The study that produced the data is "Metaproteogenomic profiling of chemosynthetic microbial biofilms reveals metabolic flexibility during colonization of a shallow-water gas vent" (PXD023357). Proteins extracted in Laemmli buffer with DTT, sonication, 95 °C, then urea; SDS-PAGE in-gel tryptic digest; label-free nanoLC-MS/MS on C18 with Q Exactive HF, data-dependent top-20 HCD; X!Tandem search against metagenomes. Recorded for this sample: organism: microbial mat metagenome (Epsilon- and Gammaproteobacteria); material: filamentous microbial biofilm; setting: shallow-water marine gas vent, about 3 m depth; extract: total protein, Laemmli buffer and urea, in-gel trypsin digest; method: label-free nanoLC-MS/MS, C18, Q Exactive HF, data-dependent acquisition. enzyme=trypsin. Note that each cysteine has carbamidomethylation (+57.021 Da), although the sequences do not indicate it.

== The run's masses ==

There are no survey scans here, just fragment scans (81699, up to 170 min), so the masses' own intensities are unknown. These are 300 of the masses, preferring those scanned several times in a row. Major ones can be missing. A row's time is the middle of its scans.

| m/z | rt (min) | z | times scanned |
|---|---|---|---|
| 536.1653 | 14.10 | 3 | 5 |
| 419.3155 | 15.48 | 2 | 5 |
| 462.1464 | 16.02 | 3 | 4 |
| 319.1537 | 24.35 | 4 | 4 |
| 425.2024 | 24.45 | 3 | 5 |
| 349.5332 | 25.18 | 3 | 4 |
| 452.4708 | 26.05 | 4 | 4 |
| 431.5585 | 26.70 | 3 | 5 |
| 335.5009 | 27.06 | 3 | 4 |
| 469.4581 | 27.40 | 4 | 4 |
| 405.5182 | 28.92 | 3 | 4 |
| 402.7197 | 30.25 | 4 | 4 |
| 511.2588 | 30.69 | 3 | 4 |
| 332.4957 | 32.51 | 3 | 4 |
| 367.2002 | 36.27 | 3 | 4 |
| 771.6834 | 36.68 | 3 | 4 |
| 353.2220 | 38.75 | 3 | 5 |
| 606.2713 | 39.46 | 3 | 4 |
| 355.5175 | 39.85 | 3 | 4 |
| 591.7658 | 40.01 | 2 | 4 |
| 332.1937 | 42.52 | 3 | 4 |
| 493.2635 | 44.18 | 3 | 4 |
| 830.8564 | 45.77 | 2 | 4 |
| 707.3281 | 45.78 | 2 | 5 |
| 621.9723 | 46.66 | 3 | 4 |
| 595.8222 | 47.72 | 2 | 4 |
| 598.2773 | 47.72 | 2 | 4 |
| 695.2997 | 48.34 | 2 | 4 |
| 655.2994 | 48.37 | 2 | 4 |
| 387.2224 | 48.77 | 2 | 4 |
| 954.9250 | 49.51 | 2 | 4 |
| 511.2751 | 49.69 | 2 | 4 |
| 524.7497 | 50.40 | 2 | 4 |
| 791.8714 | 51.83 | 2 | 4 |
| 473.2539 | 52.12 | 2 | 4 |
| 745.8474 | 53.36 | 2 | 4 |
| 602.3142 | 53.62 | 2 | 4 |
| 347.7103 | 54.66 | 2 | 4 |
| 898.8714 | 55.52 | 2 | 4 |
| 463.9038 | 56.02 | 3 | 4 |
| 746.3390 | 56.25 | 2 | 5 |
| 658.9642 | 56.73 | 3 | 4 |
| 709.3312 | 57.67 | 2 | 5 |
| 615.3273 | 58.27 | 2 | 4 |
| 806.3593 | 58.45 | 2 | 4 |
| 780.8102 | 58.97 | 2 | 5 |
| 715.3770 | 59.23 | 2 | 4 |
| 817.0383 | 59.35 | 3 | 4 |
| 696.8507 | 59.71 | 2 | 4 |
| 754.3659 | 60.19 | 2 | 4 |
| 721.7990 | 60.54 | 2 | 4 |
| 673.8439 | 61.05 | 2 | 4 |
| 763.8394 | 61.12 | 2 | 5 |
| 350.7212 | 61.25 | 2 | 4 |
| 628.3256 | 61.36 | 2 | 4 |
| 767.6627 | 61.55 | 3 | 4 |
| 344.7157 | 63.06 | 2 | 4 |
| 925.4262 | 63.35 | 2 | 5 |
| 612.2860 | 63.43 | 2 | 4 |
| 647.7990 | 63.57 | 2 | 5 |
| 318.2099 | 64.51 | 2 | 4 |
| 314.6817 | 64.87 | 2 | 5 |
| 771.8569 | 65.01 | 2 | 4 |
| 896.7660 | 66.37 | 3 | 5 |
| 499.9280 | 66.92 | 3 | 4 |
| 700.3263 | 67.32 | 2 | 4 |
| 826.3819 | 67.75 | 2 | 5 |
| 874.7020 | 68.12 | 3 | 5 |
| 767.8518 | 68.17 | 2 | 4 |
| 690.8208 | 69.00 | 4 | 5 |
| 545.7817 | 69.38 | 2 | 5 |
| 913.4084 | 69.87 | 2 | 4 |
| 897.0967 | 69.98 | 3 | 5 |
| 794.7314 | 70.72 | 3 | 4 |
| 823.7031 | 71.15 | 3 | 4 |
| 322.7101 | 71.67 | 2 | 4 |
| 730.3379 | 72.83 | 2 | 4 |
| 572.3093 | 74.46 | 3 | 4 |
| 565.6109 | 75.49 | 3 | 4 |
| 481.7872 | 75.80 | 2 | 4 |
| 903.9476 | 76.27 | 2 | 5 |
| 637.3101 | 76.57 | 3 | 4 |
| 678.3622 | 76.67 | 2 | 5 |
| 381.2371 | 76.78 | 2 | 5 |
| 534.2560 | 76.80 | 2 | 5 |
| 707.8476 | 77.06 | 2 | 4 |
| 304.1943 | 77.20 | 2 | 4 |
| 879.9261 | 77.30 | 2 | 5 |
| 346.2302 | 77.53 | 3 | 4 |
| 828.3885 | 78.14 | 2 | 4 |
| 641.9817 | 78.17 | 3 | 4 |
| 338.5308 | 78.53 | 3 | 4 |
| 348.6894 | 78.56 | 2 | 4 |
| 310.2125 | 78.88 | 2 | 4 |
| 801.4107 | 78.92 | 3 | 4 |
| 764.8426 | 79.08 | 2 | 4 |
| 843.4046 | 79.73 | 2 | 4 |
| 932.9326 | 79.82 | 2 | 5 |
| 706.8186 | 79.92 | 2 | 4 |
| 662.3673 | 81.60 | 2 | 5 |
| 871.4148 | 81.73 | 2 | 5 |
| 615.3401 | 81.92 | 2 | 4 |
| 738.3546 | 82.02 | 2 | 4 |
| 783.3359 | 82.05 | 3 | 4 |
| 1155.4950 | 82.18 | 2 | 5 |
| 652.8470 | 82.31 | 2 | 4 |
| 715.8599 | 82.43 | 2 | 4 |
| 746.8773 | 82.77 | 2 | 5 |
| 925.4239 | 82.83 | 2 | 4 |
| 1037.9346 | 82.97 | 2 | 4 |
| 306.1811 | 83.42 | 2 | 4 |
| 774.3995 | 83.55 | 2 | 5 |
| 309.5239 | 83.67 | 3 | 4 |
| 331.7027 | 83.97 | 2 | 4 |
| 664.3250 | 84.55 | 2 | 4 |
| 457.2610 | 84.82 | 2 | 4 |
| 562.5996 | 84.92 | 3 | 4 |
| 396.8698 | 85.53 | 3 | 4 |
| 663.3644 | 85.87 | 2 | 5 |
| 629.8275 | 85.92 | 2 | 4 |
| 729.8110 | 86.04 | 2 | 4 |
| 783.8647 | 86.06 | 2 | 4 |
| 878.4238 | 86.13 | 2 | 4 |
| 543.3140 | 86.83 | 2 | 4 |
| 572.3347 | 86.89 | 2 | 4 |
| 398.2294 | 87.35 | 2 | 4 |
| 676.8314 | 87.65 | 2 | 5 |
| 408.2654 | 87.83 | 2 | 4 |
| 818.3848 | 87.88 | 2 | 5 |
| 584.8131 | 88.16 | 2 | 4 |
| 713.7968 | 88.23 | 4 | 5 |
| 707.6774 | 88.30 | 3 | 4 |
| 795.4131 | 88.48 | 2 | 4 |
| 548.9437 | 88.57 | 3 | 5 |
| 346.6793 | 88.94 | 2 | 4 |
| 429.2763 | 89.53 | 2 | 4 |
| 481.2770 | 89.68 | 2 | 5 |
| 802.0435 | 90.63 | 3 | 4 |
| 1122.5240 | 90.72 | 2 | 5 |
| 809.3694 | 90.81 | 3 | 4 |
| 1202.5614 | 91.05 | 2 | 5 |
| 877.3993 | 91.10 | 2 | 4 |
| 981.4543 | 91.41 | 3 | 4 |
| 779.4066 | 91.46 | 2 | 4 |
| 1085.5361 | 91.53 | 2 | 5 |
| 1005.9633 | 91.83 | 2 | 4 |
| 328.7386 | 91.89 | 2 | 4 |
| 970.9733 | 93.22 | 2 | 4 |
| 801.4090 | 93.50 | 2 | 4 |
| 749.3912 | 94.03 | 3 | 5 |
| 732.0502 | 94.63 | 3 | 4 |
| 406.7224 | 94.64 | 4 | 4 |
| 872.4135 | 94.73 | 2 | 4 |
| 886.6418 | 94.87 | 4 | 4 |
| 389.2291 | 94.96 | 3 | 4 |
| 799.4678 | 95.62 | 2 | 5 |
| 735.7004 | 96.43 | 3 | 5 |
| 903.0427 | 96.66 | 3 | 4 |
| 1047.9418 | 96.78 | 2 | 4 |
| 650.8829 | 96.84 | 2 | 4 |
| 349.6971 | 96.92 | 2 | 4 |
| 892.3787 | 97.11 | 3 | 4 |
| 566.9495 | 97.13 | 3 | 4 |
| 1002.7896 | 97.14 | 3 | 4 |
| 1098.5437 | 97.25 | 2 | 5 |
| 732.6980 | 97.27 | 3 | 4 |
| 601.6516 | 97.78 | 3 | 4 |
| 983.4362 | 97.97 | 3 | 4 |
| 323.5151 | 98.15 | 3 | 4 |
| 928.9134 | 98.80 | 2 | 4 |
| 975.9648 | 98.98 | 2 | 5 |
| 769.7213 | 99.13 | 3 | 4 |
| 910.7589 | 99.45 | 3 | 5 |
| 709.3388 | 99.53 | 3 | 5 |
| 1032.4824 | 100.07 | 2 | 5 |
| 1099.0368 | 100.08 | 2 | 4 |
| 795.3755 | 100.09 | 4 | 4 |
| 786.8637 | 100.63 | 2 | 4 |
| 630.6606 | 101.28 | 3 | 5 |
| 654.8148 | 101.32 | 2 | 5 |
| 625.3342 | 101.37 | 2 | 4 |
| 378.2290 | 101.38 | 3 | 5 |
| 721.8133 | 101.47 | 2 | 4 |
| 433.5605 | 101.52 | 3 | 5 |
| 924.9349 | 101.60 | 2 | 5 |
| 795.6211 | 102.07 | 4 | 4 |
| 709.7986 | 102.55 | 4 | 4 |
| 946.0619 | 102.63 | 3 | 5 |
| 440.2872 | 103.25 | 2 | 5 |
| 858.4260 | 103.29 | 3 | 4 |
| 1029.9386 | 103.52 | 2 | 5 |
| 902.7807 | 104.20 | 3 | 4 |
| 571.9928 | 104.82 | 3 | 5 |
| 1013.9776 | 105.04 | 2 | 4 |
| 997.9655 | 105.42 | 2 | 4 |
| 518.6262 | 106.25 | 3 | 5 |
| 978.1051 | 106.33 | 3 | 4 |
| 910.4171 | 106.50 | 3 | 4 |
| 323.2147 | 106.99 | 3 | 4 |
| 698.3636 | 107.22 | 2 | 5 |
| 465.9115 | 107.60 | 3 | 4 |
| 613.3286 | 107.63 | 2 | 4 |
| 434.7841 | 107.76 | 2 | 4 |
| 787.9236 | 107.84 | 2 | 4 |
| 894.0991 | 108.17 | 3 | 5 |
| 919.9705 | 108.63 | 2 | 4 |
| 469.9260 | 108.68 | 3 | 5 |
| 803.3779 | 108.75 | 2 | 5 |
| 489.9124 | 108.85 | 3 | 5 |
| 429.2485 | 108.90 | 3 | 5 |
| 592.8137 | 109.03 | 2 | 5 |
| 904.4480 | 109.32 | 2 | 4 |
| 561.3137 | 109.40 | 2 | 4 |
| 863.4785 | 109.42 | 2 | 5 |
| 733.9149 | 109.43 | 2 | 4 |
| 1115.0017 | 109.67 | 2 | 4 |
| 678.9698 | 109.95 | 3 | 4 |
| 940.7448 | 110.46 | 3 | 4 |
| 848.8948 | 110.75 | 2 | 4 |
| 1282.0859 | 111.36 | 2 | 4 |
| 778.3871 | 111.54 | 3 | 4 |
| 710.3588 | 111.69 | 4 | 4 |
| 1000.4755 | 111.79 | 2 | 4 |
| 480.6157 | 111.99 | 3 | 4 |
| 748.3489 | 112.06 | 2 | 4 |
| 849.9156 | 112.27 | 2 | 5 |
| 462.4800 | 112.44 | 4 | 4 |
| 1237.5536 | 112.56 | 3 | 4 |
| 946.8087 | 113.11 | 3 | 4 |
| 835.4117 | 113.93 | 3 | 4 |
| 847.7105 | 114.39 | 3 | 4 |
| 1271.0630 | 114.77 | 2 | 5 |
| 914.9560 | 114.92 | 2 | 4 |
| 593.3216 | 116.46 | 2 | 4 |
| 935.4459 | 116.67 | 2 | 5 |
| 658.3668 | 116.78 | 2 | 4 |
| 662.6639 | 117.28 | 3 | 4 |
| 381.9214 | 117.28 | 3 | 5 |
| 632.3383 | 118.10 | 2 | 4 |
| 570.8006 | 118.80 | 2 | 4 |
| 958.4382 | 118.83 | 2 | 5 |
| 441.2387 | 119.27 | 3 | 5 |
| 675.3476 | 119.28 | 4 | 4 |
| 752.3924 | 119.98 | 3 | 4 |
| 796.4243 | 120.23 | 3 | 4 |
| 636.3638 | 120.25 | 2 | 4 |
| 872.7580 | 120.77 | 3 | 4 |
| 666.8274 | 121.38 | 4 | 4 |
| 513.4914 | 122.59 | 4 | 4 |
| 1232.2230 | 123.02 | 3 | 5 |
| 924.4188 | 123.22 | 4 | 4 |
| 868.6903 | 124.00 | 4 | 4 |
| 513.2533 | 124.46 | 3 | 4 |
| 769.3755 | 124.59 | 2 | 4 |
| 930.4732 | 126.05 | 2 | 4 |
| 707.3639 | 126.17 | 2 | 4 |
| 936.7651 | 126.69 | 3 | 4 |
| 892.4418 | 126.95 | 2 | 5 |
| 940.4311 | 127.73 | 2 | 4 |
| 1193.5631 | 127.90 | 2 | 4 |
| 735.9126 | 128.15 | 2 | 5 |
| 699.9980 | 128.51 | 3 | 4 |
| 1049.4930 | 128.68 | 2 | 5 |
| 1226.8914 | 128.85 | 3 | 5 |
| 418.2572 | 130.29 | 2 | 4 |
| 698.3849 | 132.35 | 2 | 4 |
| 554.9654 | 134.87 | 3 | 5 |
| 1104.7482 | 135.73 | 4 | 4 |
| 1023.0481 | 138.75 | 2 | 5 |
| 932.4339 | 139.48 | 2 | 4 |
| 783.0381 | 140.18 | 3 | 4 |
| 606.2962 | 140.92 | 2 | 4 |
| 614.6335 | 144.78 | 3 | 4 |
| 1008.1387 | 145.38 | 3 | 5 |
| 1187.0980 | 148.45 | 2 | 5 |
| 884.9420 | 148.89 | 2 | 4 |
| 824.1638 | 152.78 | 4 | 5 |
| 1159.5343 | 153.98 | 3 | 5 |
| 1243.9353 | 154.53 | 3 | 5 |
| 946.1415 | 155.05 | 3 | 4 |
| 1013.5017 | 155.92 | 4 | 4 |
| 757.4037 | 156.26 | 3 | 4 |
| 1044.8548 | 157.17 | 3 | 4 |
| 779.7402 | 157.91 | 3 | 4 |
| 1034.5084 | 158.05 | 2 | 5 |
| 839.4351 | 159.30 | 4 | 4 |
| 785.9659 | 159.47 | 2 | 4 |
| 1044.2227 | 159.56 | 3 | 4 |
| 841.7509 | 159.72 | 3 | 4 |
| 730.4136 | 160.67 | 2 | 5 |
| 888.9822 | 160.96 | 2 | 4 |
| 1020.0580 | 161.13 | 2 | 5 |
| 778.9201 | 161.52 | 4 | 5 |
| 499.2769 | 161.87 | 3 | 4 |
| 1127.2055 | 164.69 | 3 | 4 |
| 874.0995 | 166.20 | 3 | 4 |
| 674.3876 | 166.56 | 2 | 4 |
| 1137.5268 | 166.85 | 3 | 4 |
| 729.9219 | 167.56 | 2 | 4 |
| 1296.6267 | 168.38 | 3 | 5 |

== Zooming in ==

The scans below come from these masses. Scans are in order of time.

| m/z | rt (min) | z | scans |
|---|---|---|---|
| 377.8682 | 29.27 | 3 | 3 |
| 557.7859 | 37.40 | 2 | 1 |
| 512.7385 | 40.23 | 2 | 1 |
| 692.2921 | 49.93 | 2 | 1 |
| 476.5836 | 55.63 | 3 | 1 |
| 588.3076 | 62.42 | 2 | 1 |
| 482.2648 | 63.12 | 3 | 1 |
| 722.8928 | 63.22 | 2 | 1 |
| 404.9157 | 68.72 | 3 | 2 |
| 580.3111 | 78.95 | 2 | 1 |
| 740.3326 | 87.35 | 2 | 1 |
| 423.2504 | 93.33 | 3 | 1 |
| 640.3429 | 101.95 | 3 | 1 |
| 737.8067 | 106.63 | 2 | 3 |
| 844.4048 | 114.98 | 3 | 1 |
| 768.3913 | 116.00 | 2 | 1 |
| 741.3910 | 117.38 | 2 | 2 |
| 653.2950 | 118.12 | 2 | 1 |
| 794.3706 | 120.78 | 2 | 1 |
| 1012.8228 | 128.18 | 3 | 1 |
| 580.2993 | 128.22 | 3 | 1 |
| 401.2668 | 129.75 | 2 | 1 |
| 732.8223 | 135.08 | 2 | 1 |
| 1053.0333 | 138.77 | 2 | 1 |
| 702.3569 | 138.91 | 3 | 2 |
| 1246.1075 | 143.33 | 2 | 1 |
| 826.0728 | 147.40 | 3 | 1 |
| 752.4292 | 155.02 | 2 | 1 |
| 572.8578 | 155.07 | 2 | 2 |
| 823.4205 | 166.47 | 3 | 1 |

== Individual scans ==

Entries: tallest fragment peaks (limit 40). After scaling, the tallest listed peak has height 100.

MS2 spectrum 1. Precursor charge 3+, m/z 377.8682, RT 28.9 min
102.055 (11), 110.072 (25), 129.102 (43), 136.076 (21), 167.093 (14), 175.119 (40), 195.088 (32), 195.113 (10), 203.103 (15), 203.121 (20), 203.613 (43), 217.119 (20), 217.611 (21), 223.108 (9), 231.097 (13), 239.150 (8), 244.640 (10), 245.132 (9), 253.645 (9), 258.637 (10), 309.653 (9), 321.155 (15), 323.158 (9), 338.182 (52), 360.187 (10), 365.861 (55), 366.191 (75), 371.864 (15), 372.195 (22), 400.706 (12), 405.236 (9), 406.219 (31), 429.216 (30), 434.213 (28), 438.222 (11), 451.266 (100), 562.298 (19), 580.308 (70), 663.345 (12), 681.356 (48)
Leading candidate: QKGHTELYR
Confidence: 50%
Next best: QKGHTEIYR [50%]
These differ only by I and L, which have the same mass.
Peak annotations (first sequence): E immonium = 102.055; H immonium = 110.072; Y immonium = 136.076; internal-GH-CO = 167.093; y1+ = 175.119; internal-GH = 195.088; internal-TE-CO = 203.103; b4-H2O++ = 217.119; b4-NH3++ = 217.611; internal-TE = 231.097; b2-H2O+ = 239.150; y2-NH3+ = 321.155; y2+ = 338.182; prec-H2O+++ = 371.864; prec-NH3+++ = 372.195; y6-H2O++ = 400.706; y7-H2O++ = 429.216; b4-NH3+ = 434.213; y7++ = 438.222; y3+ = 451.266; y4-H2O+ = 562.298; y4+ = 580.308; y5-H2O+ = 663.345; y5+ = 681.356

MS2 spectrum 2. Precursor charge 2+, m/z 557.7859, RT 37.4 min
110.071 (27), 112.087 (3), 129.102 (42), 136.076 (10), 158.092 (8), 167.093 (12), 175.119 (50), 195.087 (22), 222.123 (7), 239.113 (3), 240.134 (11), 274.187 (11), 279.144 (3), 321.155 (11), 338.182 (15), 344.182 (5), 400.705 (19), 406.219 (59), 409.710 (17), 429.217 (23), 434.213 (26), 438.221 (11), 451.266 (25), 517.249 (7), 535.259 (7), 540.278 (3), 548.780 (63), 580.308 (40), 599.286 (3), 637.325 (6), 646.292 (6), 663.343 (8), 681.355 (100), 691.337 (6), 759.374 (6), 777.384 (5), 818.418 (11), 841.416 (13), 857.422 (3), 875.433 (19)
Leading candidate: (-17.03)-QKGHTELYR
Confidence: 50%
Next best: (-17.03)-QKGHTEIYR [50%]
These differ only by I and L, which have the same mass.
Peak annotations (first sequence): H immonium = 110.071; R-NH3 immonium = 112.087; Y immonium = 136.076; y1-NH3+ = 158.092; internal-GH-CO = 167.093; y1+ = 175.119; internal-GH = 195.087; b2-H2O+ = 222.123; internal-HT = 239.113; b2+ = 240.134; b3-H2O+ = 279.144; y2-NH3+ = 321.155; y2+ = 338.182; internal-TEL = 344.182; y6-H2O++ = 400.705; a4+ = 406.219; y6++ = 409.710; y7-H2O++ = 429.217; b4+ = 434.213; y7++ = 438.221; y3+ = 451.266; b5-H2O+ = 517.249; b5+ = 535.259; prec-H2O++ = 548.780; y4+ = 580.308; b6-H2O+ = 646.292; y5-H2O+ = 663.343; y5+ = 681.355; b7-H2O+ = 759.374; b7+ = 777.384; y6+ = 818.418; y7-H2O+ = 857.422; y7+ = 875.433

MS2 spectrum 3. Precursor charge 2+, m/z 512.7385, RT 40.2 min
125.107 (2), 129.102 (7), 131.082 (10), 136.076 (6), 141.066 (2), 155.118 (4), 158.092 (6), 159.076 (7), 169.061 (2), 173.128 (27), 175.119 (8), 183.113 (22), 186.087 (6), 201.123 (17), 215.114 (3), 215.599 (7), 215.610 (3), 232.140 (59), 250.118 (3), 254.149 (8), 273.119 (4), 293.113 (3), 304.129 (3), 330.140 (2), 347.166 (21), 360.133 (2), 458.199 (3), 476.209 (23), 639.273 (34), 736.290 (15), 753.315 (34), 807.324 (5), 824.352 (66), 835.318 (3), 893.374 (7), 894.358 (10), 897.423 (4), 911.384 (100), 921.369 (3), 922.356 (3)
Leading candidate: ISANYEDGR
Confidence: 99%
Peak annotations: internal-SA-CO = 131.082; Y immonium = 136.076; internal-SA-H2O = 141.066; y1-NH3+ = 158.092; internal-SA = 159.076; a2+ = 173.128; y1+ = 175.119; b2-H2O+ = 183.113; internal-AN = 186.087; b2+ = 201.123; y2-NH3+ = 215.114; y2+ = 232.140; b3-H2O+ = 254.149; internal-SAN = 273.119; internal-YE = 293.113; y3-NH3+ = 330.140; y3+ = 347.166; y4-H2O+ = 458.199; y4+ = 476.209; y5+ = 639.273; y6-NH3+ = 736.290; y6+ = 753.315; y7-NH3+ = 807.324; y7+ = 824.352; y8-H2O+ = 893.374; y8-NH3+ = 894.358; y8+ = 911.384

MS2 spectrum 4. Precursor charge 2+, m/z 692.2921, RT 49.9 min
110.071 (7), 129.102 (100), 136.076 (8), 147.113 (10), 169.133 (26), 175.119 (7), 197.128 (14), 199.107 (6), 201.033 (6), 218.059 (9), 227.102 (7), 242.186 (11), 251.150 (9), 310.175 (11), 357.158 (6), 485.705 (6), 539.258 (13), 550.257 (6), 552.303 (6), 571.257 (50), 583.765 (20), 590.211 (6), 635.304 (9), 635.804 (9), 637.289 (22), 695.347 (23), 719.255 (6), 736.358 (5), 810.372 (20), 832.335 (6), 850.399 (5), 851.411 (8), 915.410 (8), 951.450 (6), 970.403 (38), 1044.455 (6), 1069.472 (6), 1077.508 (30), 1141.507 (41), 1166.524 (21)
Leading candidate: GCPVCN(+0.98)GSGYVGR
Confidence: 99%
Peak annotations: Y immonium = 136.076; y1+ = 175.119; b2+ = 218.059; internal-CPV = 357.158; y9++ = 485.705; y11++ = 583.765; y7+ = 695.347; y8+ = 810.372; y9+ = 970.403; y10+ = 1069.472; y11+ = 1166.524

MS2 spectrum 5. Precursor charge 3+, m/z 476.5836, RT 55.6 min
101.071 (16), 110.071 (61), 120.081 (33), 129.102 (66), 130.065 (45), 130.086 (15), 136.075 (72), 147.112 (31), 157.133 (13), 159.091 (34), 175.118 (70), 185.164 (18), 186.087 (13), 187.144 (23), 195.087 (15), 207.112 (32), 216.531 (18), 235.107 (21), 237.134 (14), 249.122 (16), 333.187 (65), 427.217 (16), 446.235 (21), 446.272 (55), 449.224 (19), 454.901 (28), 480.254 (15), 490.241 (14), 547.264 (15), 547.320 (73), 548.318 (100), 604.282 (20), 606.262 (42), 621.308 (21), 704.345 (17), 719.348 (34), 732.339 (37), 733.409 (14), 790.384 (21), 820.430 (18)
Leading candidate: DKVHQSWTLGTR
Confidence: 98%
Peak annotations: Q immonium = 101.071; H immonium = 110.071; W immonium = 159.091; y1+ = 175.118; y3+ = 333.187; y4+ = 446.272; b4+ = 480.254; y5+ = 547.320; y7+ = 820.430

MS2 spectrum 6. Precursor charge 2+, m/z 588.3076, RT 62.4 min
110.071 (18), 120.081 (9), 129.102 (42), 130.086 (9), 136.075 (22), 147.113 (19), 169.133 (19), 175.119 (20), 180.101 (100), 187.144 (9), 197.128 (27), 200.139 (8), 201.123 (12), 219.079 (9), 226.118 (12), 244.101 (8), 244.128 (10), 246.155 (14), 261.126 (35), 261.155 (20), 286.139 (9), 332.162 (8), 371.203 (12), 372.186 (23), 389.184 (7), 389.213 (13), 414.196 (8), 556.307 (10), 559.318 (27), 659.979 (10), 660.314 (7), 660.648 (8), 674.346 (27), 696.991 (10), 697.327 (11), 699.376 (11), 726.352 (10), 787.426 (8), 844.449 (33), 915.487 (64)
Leading candidate: LM(+15.99)AGLDGIQNK
Confidence: 99%
Peak annotations: y1-H2O+ = 129.102; y1-NH3+ = 130.086; y1+ = 147.113; b2-CH4SO+ = 197.128; internal-M(+15.99)A = 219.079; y2-NH3+ = 244.128; b2+ = 261.126; y2+ = 261.155; internal-GLD = 286.139; b3+ = 332.162; y3-H2O+ = 371.203; y3-NH3+ = 372.186; b4+ = 389.184; y3+ = 389.213; internal-DGIQ = 414.196; prec-CH4SO++ = 556.307; y5+ = 559.318; y6+ = 674.346; y7+ = 787.426; y8+ = 844.449; y9+ = 915.487

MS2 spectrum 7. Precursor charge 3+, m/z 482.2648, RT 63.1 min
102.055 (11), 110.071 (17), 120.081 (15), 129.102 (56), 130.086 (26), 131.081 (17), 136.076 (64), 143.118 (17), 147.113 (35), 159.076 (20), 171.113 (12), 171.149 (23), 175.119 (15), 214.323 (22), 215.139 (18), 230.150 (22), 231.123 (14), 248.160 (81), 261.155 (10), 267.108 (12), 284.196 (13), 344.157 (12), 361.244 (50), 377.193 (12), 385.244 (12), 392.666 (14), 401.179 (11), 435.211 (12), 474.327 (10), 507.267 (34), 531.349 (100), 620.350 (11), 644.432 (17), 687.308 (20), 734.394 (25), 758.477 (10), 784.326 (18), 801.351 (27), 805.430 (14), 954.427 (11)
Leading candidate: KHEYENLGIITK
Confidence: 99%
Peak annotations: E immonium = 102.055; H immonium = 110.071; y1-H2O+ = 129.102; y1-NH3+ = 130.086; Y immonium = 136.076; internal-LG-CO = 143.118; y1+ = 147.113; internal-LG = 171.113; internal-IT = 215.139; y2-H2O+ = 230.150; y2+ = 248.160; internal-HE = 267.108; internal-LGI = 284.196; b5++ = 344.157; y3+ = 361.244; b3-H2O+ = 377.193; internal-GIIT = 385.244; b6-NH3++ = 392.666; b6++ = 401.179; y4+ = 474.327; y5+ = 531.349; y6+ = 644.432; b5+ = 687.308; y7+ = 758.477; b6-NH3+ = 784.326; b6+ = 801.351; b8-NH3+ = 954.427

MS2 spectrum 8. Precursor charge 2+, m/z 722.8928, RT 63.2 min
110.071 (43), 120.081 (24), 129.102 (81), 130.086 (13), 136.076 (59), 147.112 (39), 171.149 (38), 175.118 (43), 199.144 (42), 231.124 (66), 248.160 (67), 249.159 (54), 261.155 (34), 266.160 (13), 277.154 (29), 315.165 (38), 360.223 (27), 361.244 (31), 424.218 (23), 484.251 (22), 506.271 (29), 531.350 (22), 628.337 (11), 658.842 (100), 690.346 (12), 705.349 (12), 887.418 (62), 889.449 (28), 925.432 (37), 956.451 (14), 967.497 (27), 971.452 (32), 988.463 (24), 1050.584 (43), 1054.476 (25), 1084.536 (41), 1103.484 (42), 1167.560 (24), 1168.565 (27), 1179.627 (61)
Same neutral mass as scan 7, in a different charge state and at about the same time. Recurring here: that scan's y1+, y2+, y3+ and y5+.
Leading candidate: KHEYENLGIITK
Confidence: 99%
Peak annotations: H immonium = 110.071; y1-H2O+ = 129.102; y1-NH3+ = 130.086; Y immonium = 136.076; y1+ = 147.112; y2+ = 248.160; b2+ = 266.160; y3+ = 361.244; y5+ = 531.350; y11++ = 658.842; b8+ = 971.452; y9+ = 1050.584; b9+ = 1084.536; y10+ = 1179.627

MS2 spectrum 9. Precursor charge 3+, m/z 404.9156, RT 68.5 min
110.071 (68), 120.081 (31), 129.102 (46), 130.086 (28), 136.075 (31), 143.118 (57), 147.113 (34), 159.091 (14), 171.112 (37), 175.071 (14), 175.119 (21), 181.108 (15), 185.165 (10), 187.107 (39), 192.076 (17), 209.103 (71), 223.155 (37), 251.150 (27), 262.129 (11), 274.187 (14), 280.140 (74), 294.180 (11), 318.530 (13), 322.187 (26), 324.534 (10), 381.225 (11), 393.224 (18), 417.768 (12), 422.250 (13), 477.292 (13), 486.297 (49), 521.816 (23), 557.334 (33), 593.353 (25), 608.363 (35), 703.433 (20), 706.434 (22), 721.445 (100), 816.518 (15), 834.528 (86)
Leading candidate: VAAHIIARPHK
Confidence: 99%
Peak annotations: H immonium = 110.071; y1-H2O+ = 129.102; y1-NH3+ = 130.086; a2+ = 143.118; y1+ = 147.113; b2+ = 171.112; internal-AH-CO = 181.108; internal-AH = 209.103; internal-HI-CO = 223.155; internal-HI = 251.150; internal-AAH = 280.140; internal-AHI = 322.187; y8+++ = 324.534; y3+ = 381.225; internal-AAHI = 393.224; y7++ = 417.768; y8++ = 486.297; y9++ = 521.816; y10++ = 557.334; y5+ = 608.363; y6+ = 721.445; y7+ = 834.528

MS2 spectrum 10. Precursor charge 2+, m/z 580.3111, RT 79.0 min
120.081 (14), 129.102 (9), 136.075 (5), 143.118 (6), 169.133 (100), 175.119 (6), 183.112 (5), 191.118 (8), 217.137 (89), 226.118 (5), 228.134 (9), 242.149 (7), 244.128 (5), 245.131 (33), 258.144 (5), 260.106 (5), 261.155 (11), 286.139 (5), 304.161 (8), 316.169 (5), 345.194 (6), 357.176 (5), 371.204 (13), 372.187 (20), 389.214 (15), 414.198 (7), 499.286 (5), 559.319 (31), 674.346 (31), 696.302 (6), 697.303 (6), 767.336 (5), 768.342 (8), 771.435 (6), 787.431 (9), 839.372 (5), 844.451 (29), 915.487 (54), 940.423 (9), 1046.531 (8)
Relative to scan 6, this peptide measures about 15.99 Da lighter. The peaks in common include that scan's y2+, y3+, y5+, y6+, y7+, y8+ and y9+. Shifted by that mass: that scan's b2+ to 245.131, b3+ to 316.169.
Leading candidate: LMAGLDGIQNK
Confidence: 99%
Peak annotations: y1-H2O+ = 129.102; a2+ = 217.137; internal-IQ = 242.149; y2-NH3+ = 244.128; b2+ = 245.131; internal-MAG = 260.106; y2+ = 261.155; internal-GLD = 286.139; b3+ = 316.169; internal-AGLD = 357.176; y3-H2O+ = 371.204; y3-NH3+ = 372.187; y3+ = 389.214; internal-DGIQ = 414.198; y5+ = 559.319; y6+ = 674.346; y7+ = 787.431; y8+ = 844.451; y9+ = 915.487; y10+ = 1046.531

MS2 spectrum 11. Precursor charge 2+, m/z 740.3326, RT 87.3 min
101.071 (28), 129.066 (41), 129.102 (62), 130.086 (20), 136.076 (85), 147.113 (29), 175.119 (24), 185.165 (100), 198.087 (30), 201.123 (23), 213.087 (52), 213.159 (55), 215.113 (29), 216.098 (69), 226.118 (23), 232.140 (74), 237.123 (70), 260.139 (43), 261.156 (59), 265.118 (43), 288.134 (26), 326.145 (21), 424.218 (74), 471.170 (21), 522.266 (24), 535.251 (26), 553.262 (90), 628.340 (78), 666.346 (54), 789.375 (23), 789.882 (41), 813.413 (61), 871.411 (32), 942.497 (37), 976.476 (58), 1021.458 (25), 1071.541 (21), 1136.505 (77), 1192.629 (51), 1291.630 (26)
Leading candidate: GASQCYFIEYNK
Confidence: 99%
Peak annotations: a2+ = 101.071; b2+ = 129.066; y1-H2O+ = 129.102; y1-NH3+ = 130.086; Y immonium = 136.076; y1+ = 147.113; b3-H2O+ = 198.087; b3+ = 216.098; y2+ = 261.156; b4-H2O+ = 326.145; y3+ = 424.218; internal-CYF = 471.170; y4-H2O+ = 535.251; y4+ = 553.262; y5+ = 666.346; y6+ = 813.413; y7+ = 976.476; y8+ = 1136.505

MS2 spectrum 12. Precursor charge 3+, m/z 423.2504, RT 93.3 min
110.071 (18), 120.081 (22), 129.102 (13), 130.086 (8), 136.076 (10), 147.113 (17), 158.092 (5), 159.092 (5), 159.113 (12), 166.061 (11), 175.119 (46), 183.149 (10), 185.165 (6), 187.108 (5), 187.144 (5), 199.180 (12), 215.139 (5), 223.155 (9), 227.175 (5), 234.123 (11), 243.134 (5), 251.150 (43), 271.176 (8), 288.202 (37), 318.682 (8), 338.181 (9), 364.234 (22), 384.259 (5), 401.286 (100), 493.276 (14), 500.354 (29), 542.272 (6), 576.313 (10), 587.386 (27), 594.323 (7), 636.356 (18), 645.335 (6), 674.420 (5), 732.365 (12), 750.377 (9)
Leading candidate: IHLETSSVLIR
Confidence: 99%
Peak annotations: H immonium = 110.071; y1-NH3+ = 158.092; internal-SV-CO = 159.113; y1+ = 175.119; internal-SV = 187.108; internal-LI-CO = 199.180; internal-LE-CO = 215.139; a2+ = 223.155; internal-LI = 227.175; internal-LE = 243.134; b2+ = 251.150; y2-NH3+ = 271.176; y2+ = 288.202; b3+ = 364.234; y3-NH3+ = 384.259; y3+ = 401.286; b4+ = 493.276; y4+ = 500.354; b5-H2O+ = 576.313; y5+ = 587.386; b5+ = 594.323; y6+ = 674.420; b7-H2O+ = 750.377

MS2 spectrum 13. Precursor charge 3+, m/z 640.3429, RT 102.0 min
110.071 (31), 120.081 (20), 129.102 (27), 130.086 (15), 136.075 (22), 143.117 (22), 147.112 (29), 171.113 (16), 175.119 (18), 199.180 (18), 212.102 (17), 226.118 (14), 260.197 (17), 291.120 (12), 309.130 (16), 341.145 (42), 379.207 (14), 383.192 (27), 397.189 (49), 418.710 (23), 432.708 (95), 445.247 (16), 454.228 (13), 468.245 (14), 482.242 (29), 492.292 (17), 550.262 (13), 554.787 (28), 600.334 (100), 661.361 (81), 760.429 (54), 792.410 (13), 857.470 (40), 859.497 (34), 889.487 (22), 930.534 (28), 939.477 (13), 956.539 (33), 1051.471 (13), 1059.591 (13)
Leading candidate: GNHIFSHAVVGSIPQDLK
Confidence: 90%
Peak annotations: H immonium = 110.071; F immonium = 120.081; y1-H2O+ = 129.102; y1-NH3+ = 130.086; internal-AV-CO = 143.117; y1+ = 147.112; internal-AV = 171.113; internal-PQ = 226.118; y2+ = 260.197; b3-H2O+ = 291.120; b3+ = 309.130; internal-PQD = 341.145; b7++ = 397.189; b8++ = 432.708; internal-IPQD = 454.228; b9++ = 482.242; y5+ = 600.334; y8+ = 857.470; y9+ = 956.539

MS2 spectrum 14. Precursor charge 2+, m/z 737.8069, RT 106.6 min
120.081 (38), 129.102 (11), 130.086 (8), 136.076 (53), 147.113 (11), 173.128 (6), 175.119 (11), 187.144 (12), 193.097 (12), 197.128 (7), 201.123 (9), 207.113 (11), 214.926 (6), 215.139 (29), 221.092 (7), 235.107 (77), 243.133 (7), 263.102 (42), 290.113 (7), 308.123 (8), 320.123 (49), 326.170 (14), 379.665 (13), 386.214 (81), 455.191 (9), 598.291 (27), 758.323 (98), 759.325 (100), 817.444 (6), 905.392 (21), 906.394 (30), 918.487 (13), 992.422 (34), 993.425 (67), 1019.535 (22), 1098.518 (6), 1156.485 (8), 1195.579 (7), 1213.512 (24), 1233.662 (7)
Leading candidate: DFGYSFPCDGPGR
Confidence: 99%
Peak annotations: F immonium = 120.081; Y immonium = 136.076; y1+ = 175.119; internal-GY-CO = 193.097; internal-GY = 221.092; a2+ = 235.107; b2+ = 263.102; internal-GYS-H2O = 290.113; internal-GYS = 308.123; b3+ = 320.123; y7++ = 379.665; y4+ = 386.214; internal-FGYS = 455.191; y7+ = 758.323; y8+ = 905.392; y9+ = 992.422

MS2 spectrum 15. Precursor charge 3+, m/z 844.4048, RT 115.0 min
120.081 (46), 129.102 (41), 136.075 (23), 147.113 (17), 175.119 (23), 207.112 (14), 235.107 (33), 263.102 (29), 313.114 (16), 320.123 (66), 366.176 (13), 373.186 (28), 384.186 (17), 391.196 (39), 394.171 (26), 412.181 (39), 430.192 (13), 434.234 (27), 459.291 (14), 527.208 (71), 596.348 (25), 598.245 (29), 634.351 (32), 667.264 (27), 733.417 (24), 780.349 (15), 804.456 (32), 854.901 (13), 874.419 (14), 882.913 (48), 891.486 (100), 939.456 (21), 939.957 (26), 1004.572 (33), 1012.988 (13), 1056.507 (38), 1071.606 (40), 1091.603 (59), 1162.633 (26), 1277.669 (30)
Leading candidate: FDGVSFLGGCCGTTPQHIHALQK with an M+1 precursor
Confidence: 90%
Peak annotations: F immonium = 120.081; y1-H2O+ = 129.102; y1+ = 147.113; a2+ = 235.107; b2+ = 263.102; b3+ = 320.123; internal-GVSF = 391.196; y4+ = 459.291; y5+ = 596.348; y16++ = 882.913; y17++ = 939.456; y17++ M+1 = 939.957; y18++ = 1012.988; y19++ = 1056.507; y9+ = 1071.606

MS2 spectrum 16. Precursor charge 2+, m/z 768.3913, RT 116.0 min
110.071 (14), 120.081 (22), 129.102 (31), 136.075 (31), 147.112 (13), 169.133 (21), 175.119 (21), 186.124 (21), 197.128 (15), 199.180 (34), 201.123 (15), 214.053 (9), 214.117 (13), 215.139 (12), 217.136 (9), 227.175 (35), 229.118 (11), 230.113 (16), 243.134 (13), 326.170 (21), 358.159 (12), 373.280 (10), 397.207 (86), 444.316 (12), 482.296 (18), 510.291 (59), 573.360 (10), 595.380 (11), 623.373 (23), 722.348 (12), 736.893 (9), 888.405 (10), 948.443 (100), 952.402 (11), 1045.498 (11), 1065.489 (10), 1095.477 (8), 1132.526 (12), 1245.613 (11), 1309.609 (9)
Leading candidate: LILTM(+15.99)PESMSIER
Confidence: 90%
Peak annotations: y1+ = 175.119; a2+ = 199.180; b2+ = 227.175; y6+ = 722.348; y8+ = 948.443; y9+ = 1095.477; y10-CH4SO+ = 1132.526; y11-CH4SO+ = 1245.613; y11+ = 1309.609

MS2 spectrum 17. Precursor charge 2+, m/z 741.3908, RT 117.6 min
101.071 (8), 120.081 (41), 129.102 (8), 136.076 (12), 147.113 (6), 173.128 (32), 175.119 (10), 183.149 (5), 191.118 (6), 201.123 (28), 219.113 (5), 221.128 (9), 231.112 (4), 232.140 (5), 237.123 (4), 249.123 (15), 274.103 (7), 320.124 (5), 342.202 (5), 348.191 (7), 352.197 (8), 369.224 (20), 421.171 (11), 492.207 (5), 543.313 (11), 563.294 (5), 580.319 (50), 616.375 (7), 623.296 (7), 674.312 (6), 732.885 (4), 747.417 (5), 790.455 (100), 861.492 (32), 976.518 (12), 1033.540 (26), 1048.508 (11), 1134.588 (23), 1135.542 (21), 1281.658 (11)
Leading candidate: SIFTGDAPIPNPPR
Confidence: 99%
Peak annotations: F immonium = 120.081; a2+ = 173.128; y1+ = 175.119; b2+ = 201.123; internal-FT-CO = 221.128; internal-FT-H2O = 231.112; internal-FT = 249.123; internal-TGD = 274.103; b3+ = 348.191; y3-NH3+ = 352.197; y3+ = 369.224; internal-FTGD = 421.171; y5-NH3+ = 563.294; y5+ = 580.319; b7-H2O+ = 674.312; y7+ = 790.455; y8+ = 861.492; y9+ = 976.518; y10+ = 1033.540; y11+ = 1134.588; y12+ = 1281.658

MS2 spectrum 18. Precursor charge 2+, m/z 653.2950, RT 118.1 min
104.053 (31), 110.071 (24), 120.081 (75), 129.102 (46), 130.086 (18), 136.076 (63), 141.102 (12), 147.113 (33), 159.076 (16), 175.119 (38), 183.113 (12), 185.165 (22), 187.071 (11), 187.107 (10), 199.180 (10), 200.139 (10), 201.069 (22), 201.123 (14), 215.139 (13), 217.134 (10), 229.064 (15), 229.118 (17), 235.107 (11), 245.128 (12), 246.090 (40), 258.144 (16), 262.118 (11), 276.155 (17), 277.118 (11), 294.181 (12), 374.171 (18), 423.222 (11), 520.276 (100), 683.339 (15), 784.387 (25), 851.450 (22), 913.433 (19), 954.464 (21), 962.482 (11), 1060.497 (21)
Leading candidate: MNFETYPFEK
Confidence: 99%
Peak annotations: M immonium = 104.053; F immonium = 120.081; y1-H2O+ = 129.102; y1-NH3+ = 130.086; Y immonium = 136.076; y1+ = 147.113; internal-PF-CO = 217.134; b2-NH3+ = 229.064; internal-PF = 245.128; b2+ = 246.090; y2-H2O+ = 258.144; internal-NF = 262.118; y2+ = 276.155; internal-FE = 277.118; internal-PFE = 374.171; y3+ = 423.222; y4+ = 520.276; y5+ = 683.339; y6+ = 784.387; y7+ = 913.433; y8+ = 1060.497

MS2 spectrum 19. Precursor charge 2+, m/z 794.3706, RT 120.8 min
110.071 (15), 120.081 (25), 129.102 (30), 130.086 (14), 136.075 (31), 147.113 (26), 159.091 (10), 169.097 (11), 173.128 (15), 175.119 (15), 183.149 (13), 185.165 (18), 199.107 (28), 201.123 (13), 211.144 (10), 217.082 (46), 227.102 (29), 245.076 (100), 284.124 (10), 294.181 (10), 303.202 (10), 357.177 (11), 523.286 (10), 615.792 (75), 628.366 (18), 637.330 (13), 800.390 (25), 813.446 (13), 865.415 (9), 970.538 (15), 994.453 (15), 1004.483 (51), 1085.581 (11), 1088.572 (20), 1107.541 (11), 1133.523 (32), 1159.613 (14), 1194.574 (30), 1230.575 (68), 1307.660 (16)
Leading candidate: DELPEGFYNTQFK
Confidence: 99%
Peak annotations: F immonium = 120.081; y1-H2O+ = 129.102; y1-NH3+ = 130.086; Y immonium = 136.075; y1+ = 147.113; internal-LP-CO = 183.149; internal-PE-CO = 199.107; internal-LP = 211.144; a2+ = 217.082; internal-PE = 227.102; b2+ = 245.076; internal-PEG = 284.124; y2+ = 294.181; y4+ = 523.286; y10++ = 615.792; y5+ = 637.330; y6+ = 800.390; y8+ = 1004.483; y9+ = 1133.523; y10+ = 1230.575

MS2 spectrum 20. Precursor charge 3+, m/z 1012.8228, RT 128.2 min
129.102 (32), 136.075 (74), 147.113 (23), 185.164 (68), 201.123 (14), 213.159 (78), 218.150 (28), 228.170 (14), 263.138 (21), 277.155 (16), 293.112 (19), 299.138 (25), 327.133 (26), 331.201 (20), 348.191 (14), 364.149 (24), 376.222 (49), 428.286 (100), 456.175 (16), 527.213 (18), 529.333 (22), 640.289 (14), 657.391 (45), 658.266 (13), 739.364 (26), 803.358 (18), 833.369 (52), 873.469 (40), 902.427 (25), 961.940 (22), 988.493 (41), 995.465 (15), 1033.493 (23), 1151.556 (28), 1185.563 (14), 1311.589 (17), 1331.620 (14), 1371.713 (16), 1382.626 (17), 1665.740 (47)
Leading candidate: VLYYEAYIVKEPGEACYDSEGATPLAK
Confidence: 99%
Peak annotations: y1-H2O+ = 129.102; Y immonium = 136.075; y1+ = 147.113; a2+ = 185.164; y2-NH3+ = 201.123; b2+ = 213.159; y2+ = 218.150; internal-VK = 228.170; internal-LY = 277.155; internal-YE = 293.112; internal-YY-CO = 299.138; internal-YY = 327.133; internal-AYI = 348.191; internal-YEA = 364.149; b3+ = 376.222; y4+ = 428.286; internal-YYE = 456.175; internal-YYEA = 527.213; y5+ = 529.333; y7+ = 657.391; b6+ = 739.364; y16++ = 833.369; y9+ = 873.469; b7+ = 902.427; y18++ = 961.940; y10+ = 988.493; y11+ = 1151.556; y12+ = 1311.589; b11+ = 1371.713; y13+ = 1382.626; y16+ = 1665.740

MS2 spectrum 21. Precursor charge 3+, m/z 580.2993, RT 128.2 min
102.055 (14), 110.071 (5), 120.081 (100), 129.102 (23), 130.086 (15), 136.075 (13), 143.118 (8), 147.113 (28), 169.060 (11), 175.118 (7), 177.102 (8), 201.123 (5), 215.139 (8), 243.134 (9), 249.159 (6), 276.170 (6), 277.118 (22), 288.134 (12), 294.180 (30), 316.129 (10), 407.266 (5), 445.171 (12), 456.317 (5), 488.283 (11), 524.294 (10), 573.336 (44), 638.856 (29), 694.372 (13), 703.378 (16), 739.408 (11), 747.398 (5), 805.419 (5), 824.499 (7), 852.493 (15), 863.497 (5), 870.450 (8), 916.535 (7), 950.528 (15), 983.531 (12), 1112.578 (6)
Leading candidate: EGFEMGISRPEVIFK
Confidence: 99%
Peak annotations: a1+ = 102.055; F immonium = 120.081; y1-H2O+ = 129.102; y1-NH3+ = 130.086; y1+ = 147.113; b2-H2O+ = 169.060; internal-IS = 201.123; y2-H2O+ = 276.170; internal-FE = 277.118; y2+ = 294.180; b3-H2O+ = 316.129; y3+ = 407.266; b4-H2O+ = 445.171; y8++ = 488.283; y10++ = 573.336; y11++ = 638.856; y12-H2O++ = 694.372; y12++ = 703.378; y14++ = 805.419

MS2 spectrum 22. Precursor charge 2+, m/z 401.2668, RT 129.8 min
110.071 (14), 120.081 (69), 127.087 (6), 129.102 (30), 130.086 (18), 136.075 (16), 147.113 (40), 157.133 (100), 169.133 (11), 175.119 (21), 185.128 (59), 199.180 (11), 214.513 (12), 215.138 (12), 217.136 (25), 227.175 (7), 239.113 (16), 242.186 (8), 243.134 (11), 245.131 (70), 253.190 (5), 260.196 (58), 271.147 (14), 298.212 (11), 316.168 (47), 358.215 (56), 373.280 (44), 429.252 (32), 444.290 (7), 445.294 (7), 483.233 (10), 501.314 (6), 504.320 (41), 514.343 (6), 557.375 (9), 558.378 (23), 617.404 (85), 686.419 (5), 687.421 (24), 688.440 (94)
Leading candidate: LALMLLK
Confidence: 95%
Peak annotations: y1-H2O+ = 129.102; y1-NH3+ = 130.086; y1+ = 147.113; a2+ = 157.133; b2+ = 185.128; internal-LL-CO = 199.180; internal-LM-CO = 217.136; internal-LL = 227.175; y2-H2O+ = 242.186; internal-LM = 245.131; y2+ = 260.196; b3+ = 298.212; internal-ALM = 316.168; internal-LML = 358.215; y3+ = 373.280; b4+ = 429.252; y4+ = 504.320; y5+ = 617.404; y6+ = 688.440

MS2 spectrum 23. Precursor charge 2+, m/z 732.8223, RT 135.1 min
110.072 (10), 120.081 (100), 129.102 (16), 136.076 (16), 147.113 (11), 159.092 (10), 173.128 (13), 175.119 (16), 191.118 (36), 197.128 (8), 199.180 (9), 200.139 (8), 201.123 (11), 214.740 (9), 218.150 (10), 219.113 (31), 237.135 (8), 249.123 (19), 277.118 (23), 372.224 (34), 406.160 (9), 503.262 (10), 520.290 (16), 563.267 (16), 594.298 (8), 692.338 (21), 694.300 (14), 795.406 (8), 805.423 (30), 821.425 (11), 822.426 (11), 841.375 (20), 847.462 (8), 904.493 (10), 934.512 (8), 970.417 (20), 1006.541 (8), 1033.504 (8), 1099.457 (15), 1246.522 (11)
Leading candidate: FAFEEFMTDEAK
Confidence: 99%
Peak annotations: F immonium = 120.081; y1-H2O+ = 129.102; y1+ = 147.113; a2+ = 191.118; y2-H2O+ = 200.139; y2-NH3+ = 201.123; y2+ = 218.150; b2+ = 219.113; internal-FE-CO = 249.123; internal-FE = 277.118; internal-FEE = 406.160; y5+ = 563.267; y6+ = 694.300; y7+ = 841.375; y8+ = 970.417; y9+ = 1099.457; y10+ = 1246.522

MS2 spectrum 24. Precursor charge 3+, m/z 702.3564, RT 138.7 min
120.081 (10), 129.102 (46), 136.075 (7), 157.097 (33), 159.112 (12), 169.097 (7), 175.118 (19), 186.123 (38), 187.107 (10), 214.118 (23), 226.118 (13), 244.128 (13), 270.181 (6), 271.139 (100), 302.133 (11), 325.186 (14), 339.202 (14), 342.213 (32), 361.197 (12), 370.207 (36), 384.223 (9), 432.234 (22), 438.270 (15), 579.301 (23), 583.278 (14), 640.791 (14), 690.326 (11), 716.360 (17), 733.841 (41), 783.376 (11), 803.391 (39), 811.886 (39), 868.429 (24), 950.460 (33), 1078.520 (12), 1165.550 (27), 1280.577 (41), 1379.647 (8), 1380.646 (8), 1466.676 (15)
Leading candidate: GVNVIGVSVDSQFSHFAWR
Confidence: 99%
Peak annotations: F immonium = 120.081; a2+ = 129.102; b2+ = 157.097; internal-VS-CO = 159.112; internal-VS-H2O = 169.097; y1+ = 175.118; internal-VN-CO = 186.123; internal-VS = 187.107; internal-VN = 214.118; internal-GVS-H2O = 226.118; internal-GVS = 244.128; internal-VIG = 270.181; b3+ = 271.139; internal-SVD = 302.133; a4+ = 342.213; y2+ = 361.197; b4+ = 370.207; internal-NVIG = 384.223; y3+ = 432.234; y4+ = 579.301; y9++ = 583.278; y10++ = 640.791; y11++ = 690.326; y5+ = 716.360; y12++ = 733.841; y13++ = 783.376; y6+ = 803.391; y14++ = 811.886; y15++ = 868.429; y7+ = 950.460; y8+ = 1078.520; y9+ = 1165.550; y10+ = 1280.577; y11+ = 1379.647; y11+ M+1 = 1380.646; y12+ = 1466.676

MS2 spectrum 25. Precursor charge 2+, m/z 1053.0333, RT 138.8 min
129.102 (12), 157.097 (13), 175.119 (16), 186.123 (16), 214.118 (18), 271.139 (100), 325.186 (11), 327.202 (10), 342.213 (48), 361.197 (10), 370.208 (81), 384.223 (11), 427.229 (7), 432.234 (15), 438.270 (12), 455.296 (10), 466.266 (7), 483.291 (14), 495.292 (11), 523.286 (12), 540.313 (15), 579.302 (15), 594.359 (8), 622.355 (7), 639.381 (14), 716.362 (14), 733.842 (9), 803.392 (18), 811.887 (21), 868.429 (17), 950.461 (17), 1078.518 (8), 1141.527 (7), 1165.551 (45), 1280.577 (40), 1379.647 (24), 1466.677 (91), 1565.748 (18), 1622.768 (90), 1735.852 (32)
The same neutral mass as scan 24, at another charge and at about the same time. The peaks in common include scan 24's y8+, y9+, y10+, y11+, y12+, y12++, y14++ and y15++.
Leading candidate: GVNVIGVSVDSQFSHFAWR
Confidence: 99%
Peak annotations: a2+ = 129.102; b2+ = 157.097; y1+ = 175.119; internal-VN-CO = 186.123; internal-VN = 214.118; b3+ = 271.139; internal-NVI = 327.202; a4+ = 342.213; y2+ = 361.197; b4+ = 370.208; internal-NVIG = 384.223; y3+ = 432.234; a5+ = 455.296; b5-NH3+ = 466.266; b5+ = 483.291; b6-NH3+ = 523.286; b6+ = 540.313; y4+ = 579.302; b7-NH3+ = 622.355; b7+ = 639.381; y5+ = 716.362; y12++ = 733.842; y6+ = 803.392; y14++ = 811.887; y15++ = 868.429; y7+ = 950.461; y8+ = 1078.518; y9+ = 1165.551; y10+ = 1280.577; y11+ = 1379.647; y12+ = 1466.677; y13+ = 1565.748; y14+ = 1622.768; y15+ = 1735.852

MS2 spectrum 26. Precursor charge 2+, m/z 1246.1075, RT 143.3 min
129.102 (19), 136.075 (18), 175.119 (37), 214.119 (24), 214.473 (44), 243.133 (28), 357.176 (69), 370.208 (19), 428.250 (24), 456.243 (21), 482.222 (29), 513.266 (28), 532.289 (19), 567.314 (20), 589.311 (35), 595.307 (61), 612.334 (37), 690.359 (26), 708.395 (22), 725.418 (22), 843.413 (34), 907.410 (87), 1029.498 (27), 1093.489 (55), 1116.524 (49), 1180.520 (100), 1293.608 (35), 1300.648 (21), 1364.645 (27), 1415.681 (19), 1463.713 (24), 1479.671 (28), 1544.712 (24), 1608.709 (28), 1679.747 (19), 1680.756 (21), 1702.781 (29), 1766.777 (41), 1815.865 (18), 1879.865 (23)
Leading candidate: LENVGVLSAEDALSWGCTGPM(+15.99)LR
Confidence: 99%
Peak annotations: y1+ = 175.119; internal-NV = 214.119; b2+ = 243.133; b3+ = 357.176; internal-NVGV = 370.208; a4+ = 428.250; b4+ = 456.243; b5+ = 513.266; y4+ = 532.289; y5+ = 589.311; b6-NH3+ = 595.307; b6+ = 612.334; y6+ = 690.359; b7-NH3+ = 708.395; b7+ = 725.418; y8-CH4SO+ = 843.413; y8+ = 907.410; y9-CH4SO+ = 1029.498; y9+ = 1093.489; y21-NH3++ = 1116.524; y10+ = 1180.520; y11+ = 1293.608; y12-CH4SO+ = 1300.648; y12+ = 1364.645; y13+ = 1479.671; y14-CH4SO+ = 1544.712; y14+ = 1608.709; y15+ = 1679.747; y15+ M+1 = 1680.756; y16-CH4SO+ = 1702.781; y16+ = 1766.777; y17-CH4SO+ = 1815.865; y17+ = 1879.865

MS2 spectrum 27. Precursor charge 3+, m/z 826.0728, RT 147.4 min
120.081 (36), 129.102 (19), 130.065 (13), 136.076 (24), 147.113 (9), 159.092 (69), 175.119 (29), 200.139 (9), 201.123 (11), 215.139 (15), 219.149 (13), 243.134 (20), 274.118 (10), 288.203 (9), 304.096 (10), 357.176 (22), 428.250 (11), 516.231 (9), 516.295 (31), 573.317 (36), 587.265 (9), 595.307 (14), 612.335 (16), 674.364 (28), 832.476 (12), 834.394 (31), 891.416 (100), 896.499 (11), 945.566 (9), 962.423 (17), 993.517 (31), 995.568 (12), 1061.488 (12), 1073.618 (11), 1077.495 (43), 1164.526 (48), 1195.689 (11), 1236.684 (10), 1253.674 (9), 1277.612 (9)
Leading candidate: LENVGVLSAEDALSWGCTGPMLR with an M+1 precursor
Confidence: 99%
Peak annotations: W immonium = 159.092; y1+ = 175.119; internal-LS = 201.123; a2+ = 215.139; b2+ = 243.134; internal-SW = 274.118; y2+ = 288.203; b3+ = 357.176; y4+ = 516.295; y5+ = 573.317; b6-NH3+ = 595.307; b6+ = 612.335; y6+ = 674.364; y7+ = 834.394; y8+ = 891.416; y9+ = 1077.495; y10+ = 1164.526; y11+ = 1277.612

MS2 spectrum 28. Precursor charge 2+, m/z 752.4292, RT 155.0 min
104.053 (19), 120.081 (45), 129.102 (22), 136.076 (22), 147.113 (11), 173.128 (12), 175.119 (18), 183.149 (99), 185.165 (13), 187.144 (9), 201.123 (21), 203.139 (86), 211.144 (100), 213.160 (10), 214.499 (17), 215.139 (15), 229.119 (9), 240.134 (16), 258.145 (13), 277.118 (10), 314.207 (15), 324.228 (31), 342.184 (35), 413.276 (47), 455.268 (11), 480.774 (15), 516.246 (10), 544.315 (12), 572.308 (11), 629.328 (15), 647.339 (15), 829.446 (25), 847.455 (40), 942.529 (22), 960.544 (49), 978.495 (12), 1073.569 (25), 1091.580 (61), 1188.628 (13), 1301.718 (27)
Leading candidate: not identified

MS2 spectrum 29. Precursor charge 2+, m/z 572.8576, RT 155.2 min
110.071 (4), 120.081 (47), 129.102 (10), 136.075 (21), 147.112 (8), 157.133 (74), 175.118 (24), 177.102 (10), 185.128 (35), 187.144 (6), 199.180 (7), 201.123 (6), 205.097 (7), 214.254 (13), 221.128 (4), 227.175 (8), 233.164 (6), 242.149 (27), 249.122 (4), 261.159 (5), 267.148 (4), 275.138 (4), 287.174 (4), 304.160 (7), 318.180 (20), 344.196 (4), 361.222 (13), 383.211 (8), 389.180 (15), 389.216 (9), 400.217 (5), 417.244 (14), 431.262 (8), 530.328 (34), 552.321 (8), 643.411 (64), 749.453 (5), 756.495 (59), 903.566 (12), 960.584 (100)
Leading candidate: ALGFLLILER
Confidence: 99%
Peak annotations: F immonium = 120.081; a2+ = 157.133; y1+ = 175.118; internal-GF-CO = 177.102; b2+ = 185.128; internal-LL-CO = 199.180; internal-GF = 205.097; internal-LL = 227.175; internal-FL-CO = 233.164; b3+ = 242.149; internal-FL = 261.159; y2+ = 304.160; internal-LGF = 318.180; a4+ = 361.222; b4+ = 389.216; y3-NH3+ = 400.217; y3+ = 417.244; internal-LGFL = 431.262; y4+ = 530.328; y5+ = 643.411; y6+ = 756.495; y7+ = 903.566; y8+ = 960.584

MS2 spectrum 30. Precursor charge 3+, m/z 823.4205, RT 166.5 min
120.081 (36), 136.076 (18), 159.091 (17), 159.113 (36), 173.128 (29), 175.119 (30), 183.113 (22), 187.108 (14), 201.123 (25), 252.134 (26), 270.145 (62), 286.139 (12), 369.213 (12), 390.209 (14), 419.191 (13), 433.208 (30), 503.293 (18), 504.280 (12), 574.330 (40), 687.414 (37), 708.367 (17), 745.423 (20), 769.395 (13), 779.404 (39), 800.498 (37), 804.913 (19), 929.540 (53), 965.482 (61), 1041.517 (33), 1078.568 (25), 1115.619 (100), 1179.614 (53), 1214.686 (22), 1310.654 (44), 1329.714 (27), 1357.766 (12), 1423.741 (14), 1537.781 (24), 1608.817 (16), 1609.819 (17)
Leading candidate: LSSVGSDTLANLMTLWAEEFKR
Confidence: 99%
Peak annotations: F immonium = 120.081; W immonium = 159.091; internal-SV-CO = 159.113; a2+ = 173.128; y1+ = 175.119; b2-H2O+ = 183.113; internal-SV = 187.108; b2+ = 201.123; b3-H2O+ = 270.145; b4-H2O+ = 369.213; y6++ = 390.209; y5+ = 708.367; y12++ = 769.395; y6+ = 779.404; y13++ = 804.913; y7+ = 965.482; y18++ = 1041.517; y8+ = 1078.568; y9+ = 1179.614; y10+ = 1310.654; y11+ = 1423.741; y12+ = 1537.781; y13+ = 1608.817; y13+ M+1 = 1609.819

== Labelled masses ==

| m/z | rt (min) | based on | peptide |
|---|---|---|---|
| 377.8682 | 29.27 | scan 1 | QKGHTELYR (I or L uncertain) |
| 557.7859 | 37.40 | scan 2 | (-17.03)-QKGHTELYR (I or L uncertain) |
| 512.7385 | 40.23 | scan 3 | ISANYEDGR |
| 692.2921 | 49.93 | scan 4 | GCPVCN(+0.98)GSGYVGR |
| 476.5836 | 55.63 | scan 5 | DKVHQSWTLGTR |
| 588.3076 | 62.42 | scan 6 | LM(+15.99)AGLDGIQNK |
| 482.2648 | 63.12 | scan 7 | KHEYENLGIITK |
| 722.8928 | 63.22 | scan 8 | KHEYENLGIITK |
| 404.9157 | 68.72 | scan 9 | VAAHIIARPHK |
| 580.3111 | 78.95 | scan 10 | LMAGLDGIQNK |
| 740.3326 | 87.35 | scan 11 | GASQCYFIEYNK |
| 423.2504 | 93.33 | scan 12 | IHLETSSVLIR |
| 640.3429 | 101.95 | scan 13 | GNHIFSHAVVGSIPQDLK |
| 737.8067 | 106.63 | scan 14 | DFGYSFPCDGPGR |
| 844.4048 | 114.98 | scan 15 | FDGVSFLGGCCGTTPQHIHALQK with an M+1 precursor |
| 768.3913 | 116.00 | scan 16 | LILTM(+15.99)PESMSIER |
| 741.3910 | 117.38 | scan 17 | SIFTGDAPIPNPPR |
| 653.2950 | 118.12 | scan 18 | MNFETYPFEK |
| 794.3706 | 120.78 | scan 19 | DELPEGFYNTQFK |
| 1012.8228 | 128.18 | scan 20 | VLYYEAYIVKEPGEACYDSEGATPLAK |
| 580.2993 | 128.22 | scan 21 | EGFEMGISRPEVIFK |
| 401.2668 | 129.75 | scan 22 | LALMLLK |
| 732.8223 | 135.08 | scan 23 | FAFEEFMTDEAK |
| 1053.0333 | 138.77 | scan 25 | GVNVIGVSVDSQFSHFAWR |
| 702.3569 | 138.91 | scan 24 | GVNVIGVSVDSQFSHFAWR |
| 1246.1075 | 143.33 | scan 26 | LENVGVLSAEDALSWGCTGPM(+15.99)LR |
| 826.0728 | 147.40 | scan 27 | LENVGVLSAEDALSWGCTGPMLR with an M+1 precursor |
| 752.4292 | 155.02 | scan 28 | unknown |
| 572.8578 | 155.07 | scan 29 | ALGFLLILER |
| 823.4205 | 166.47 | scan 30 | LSSVGSDTLANLMTLWAEEFKR |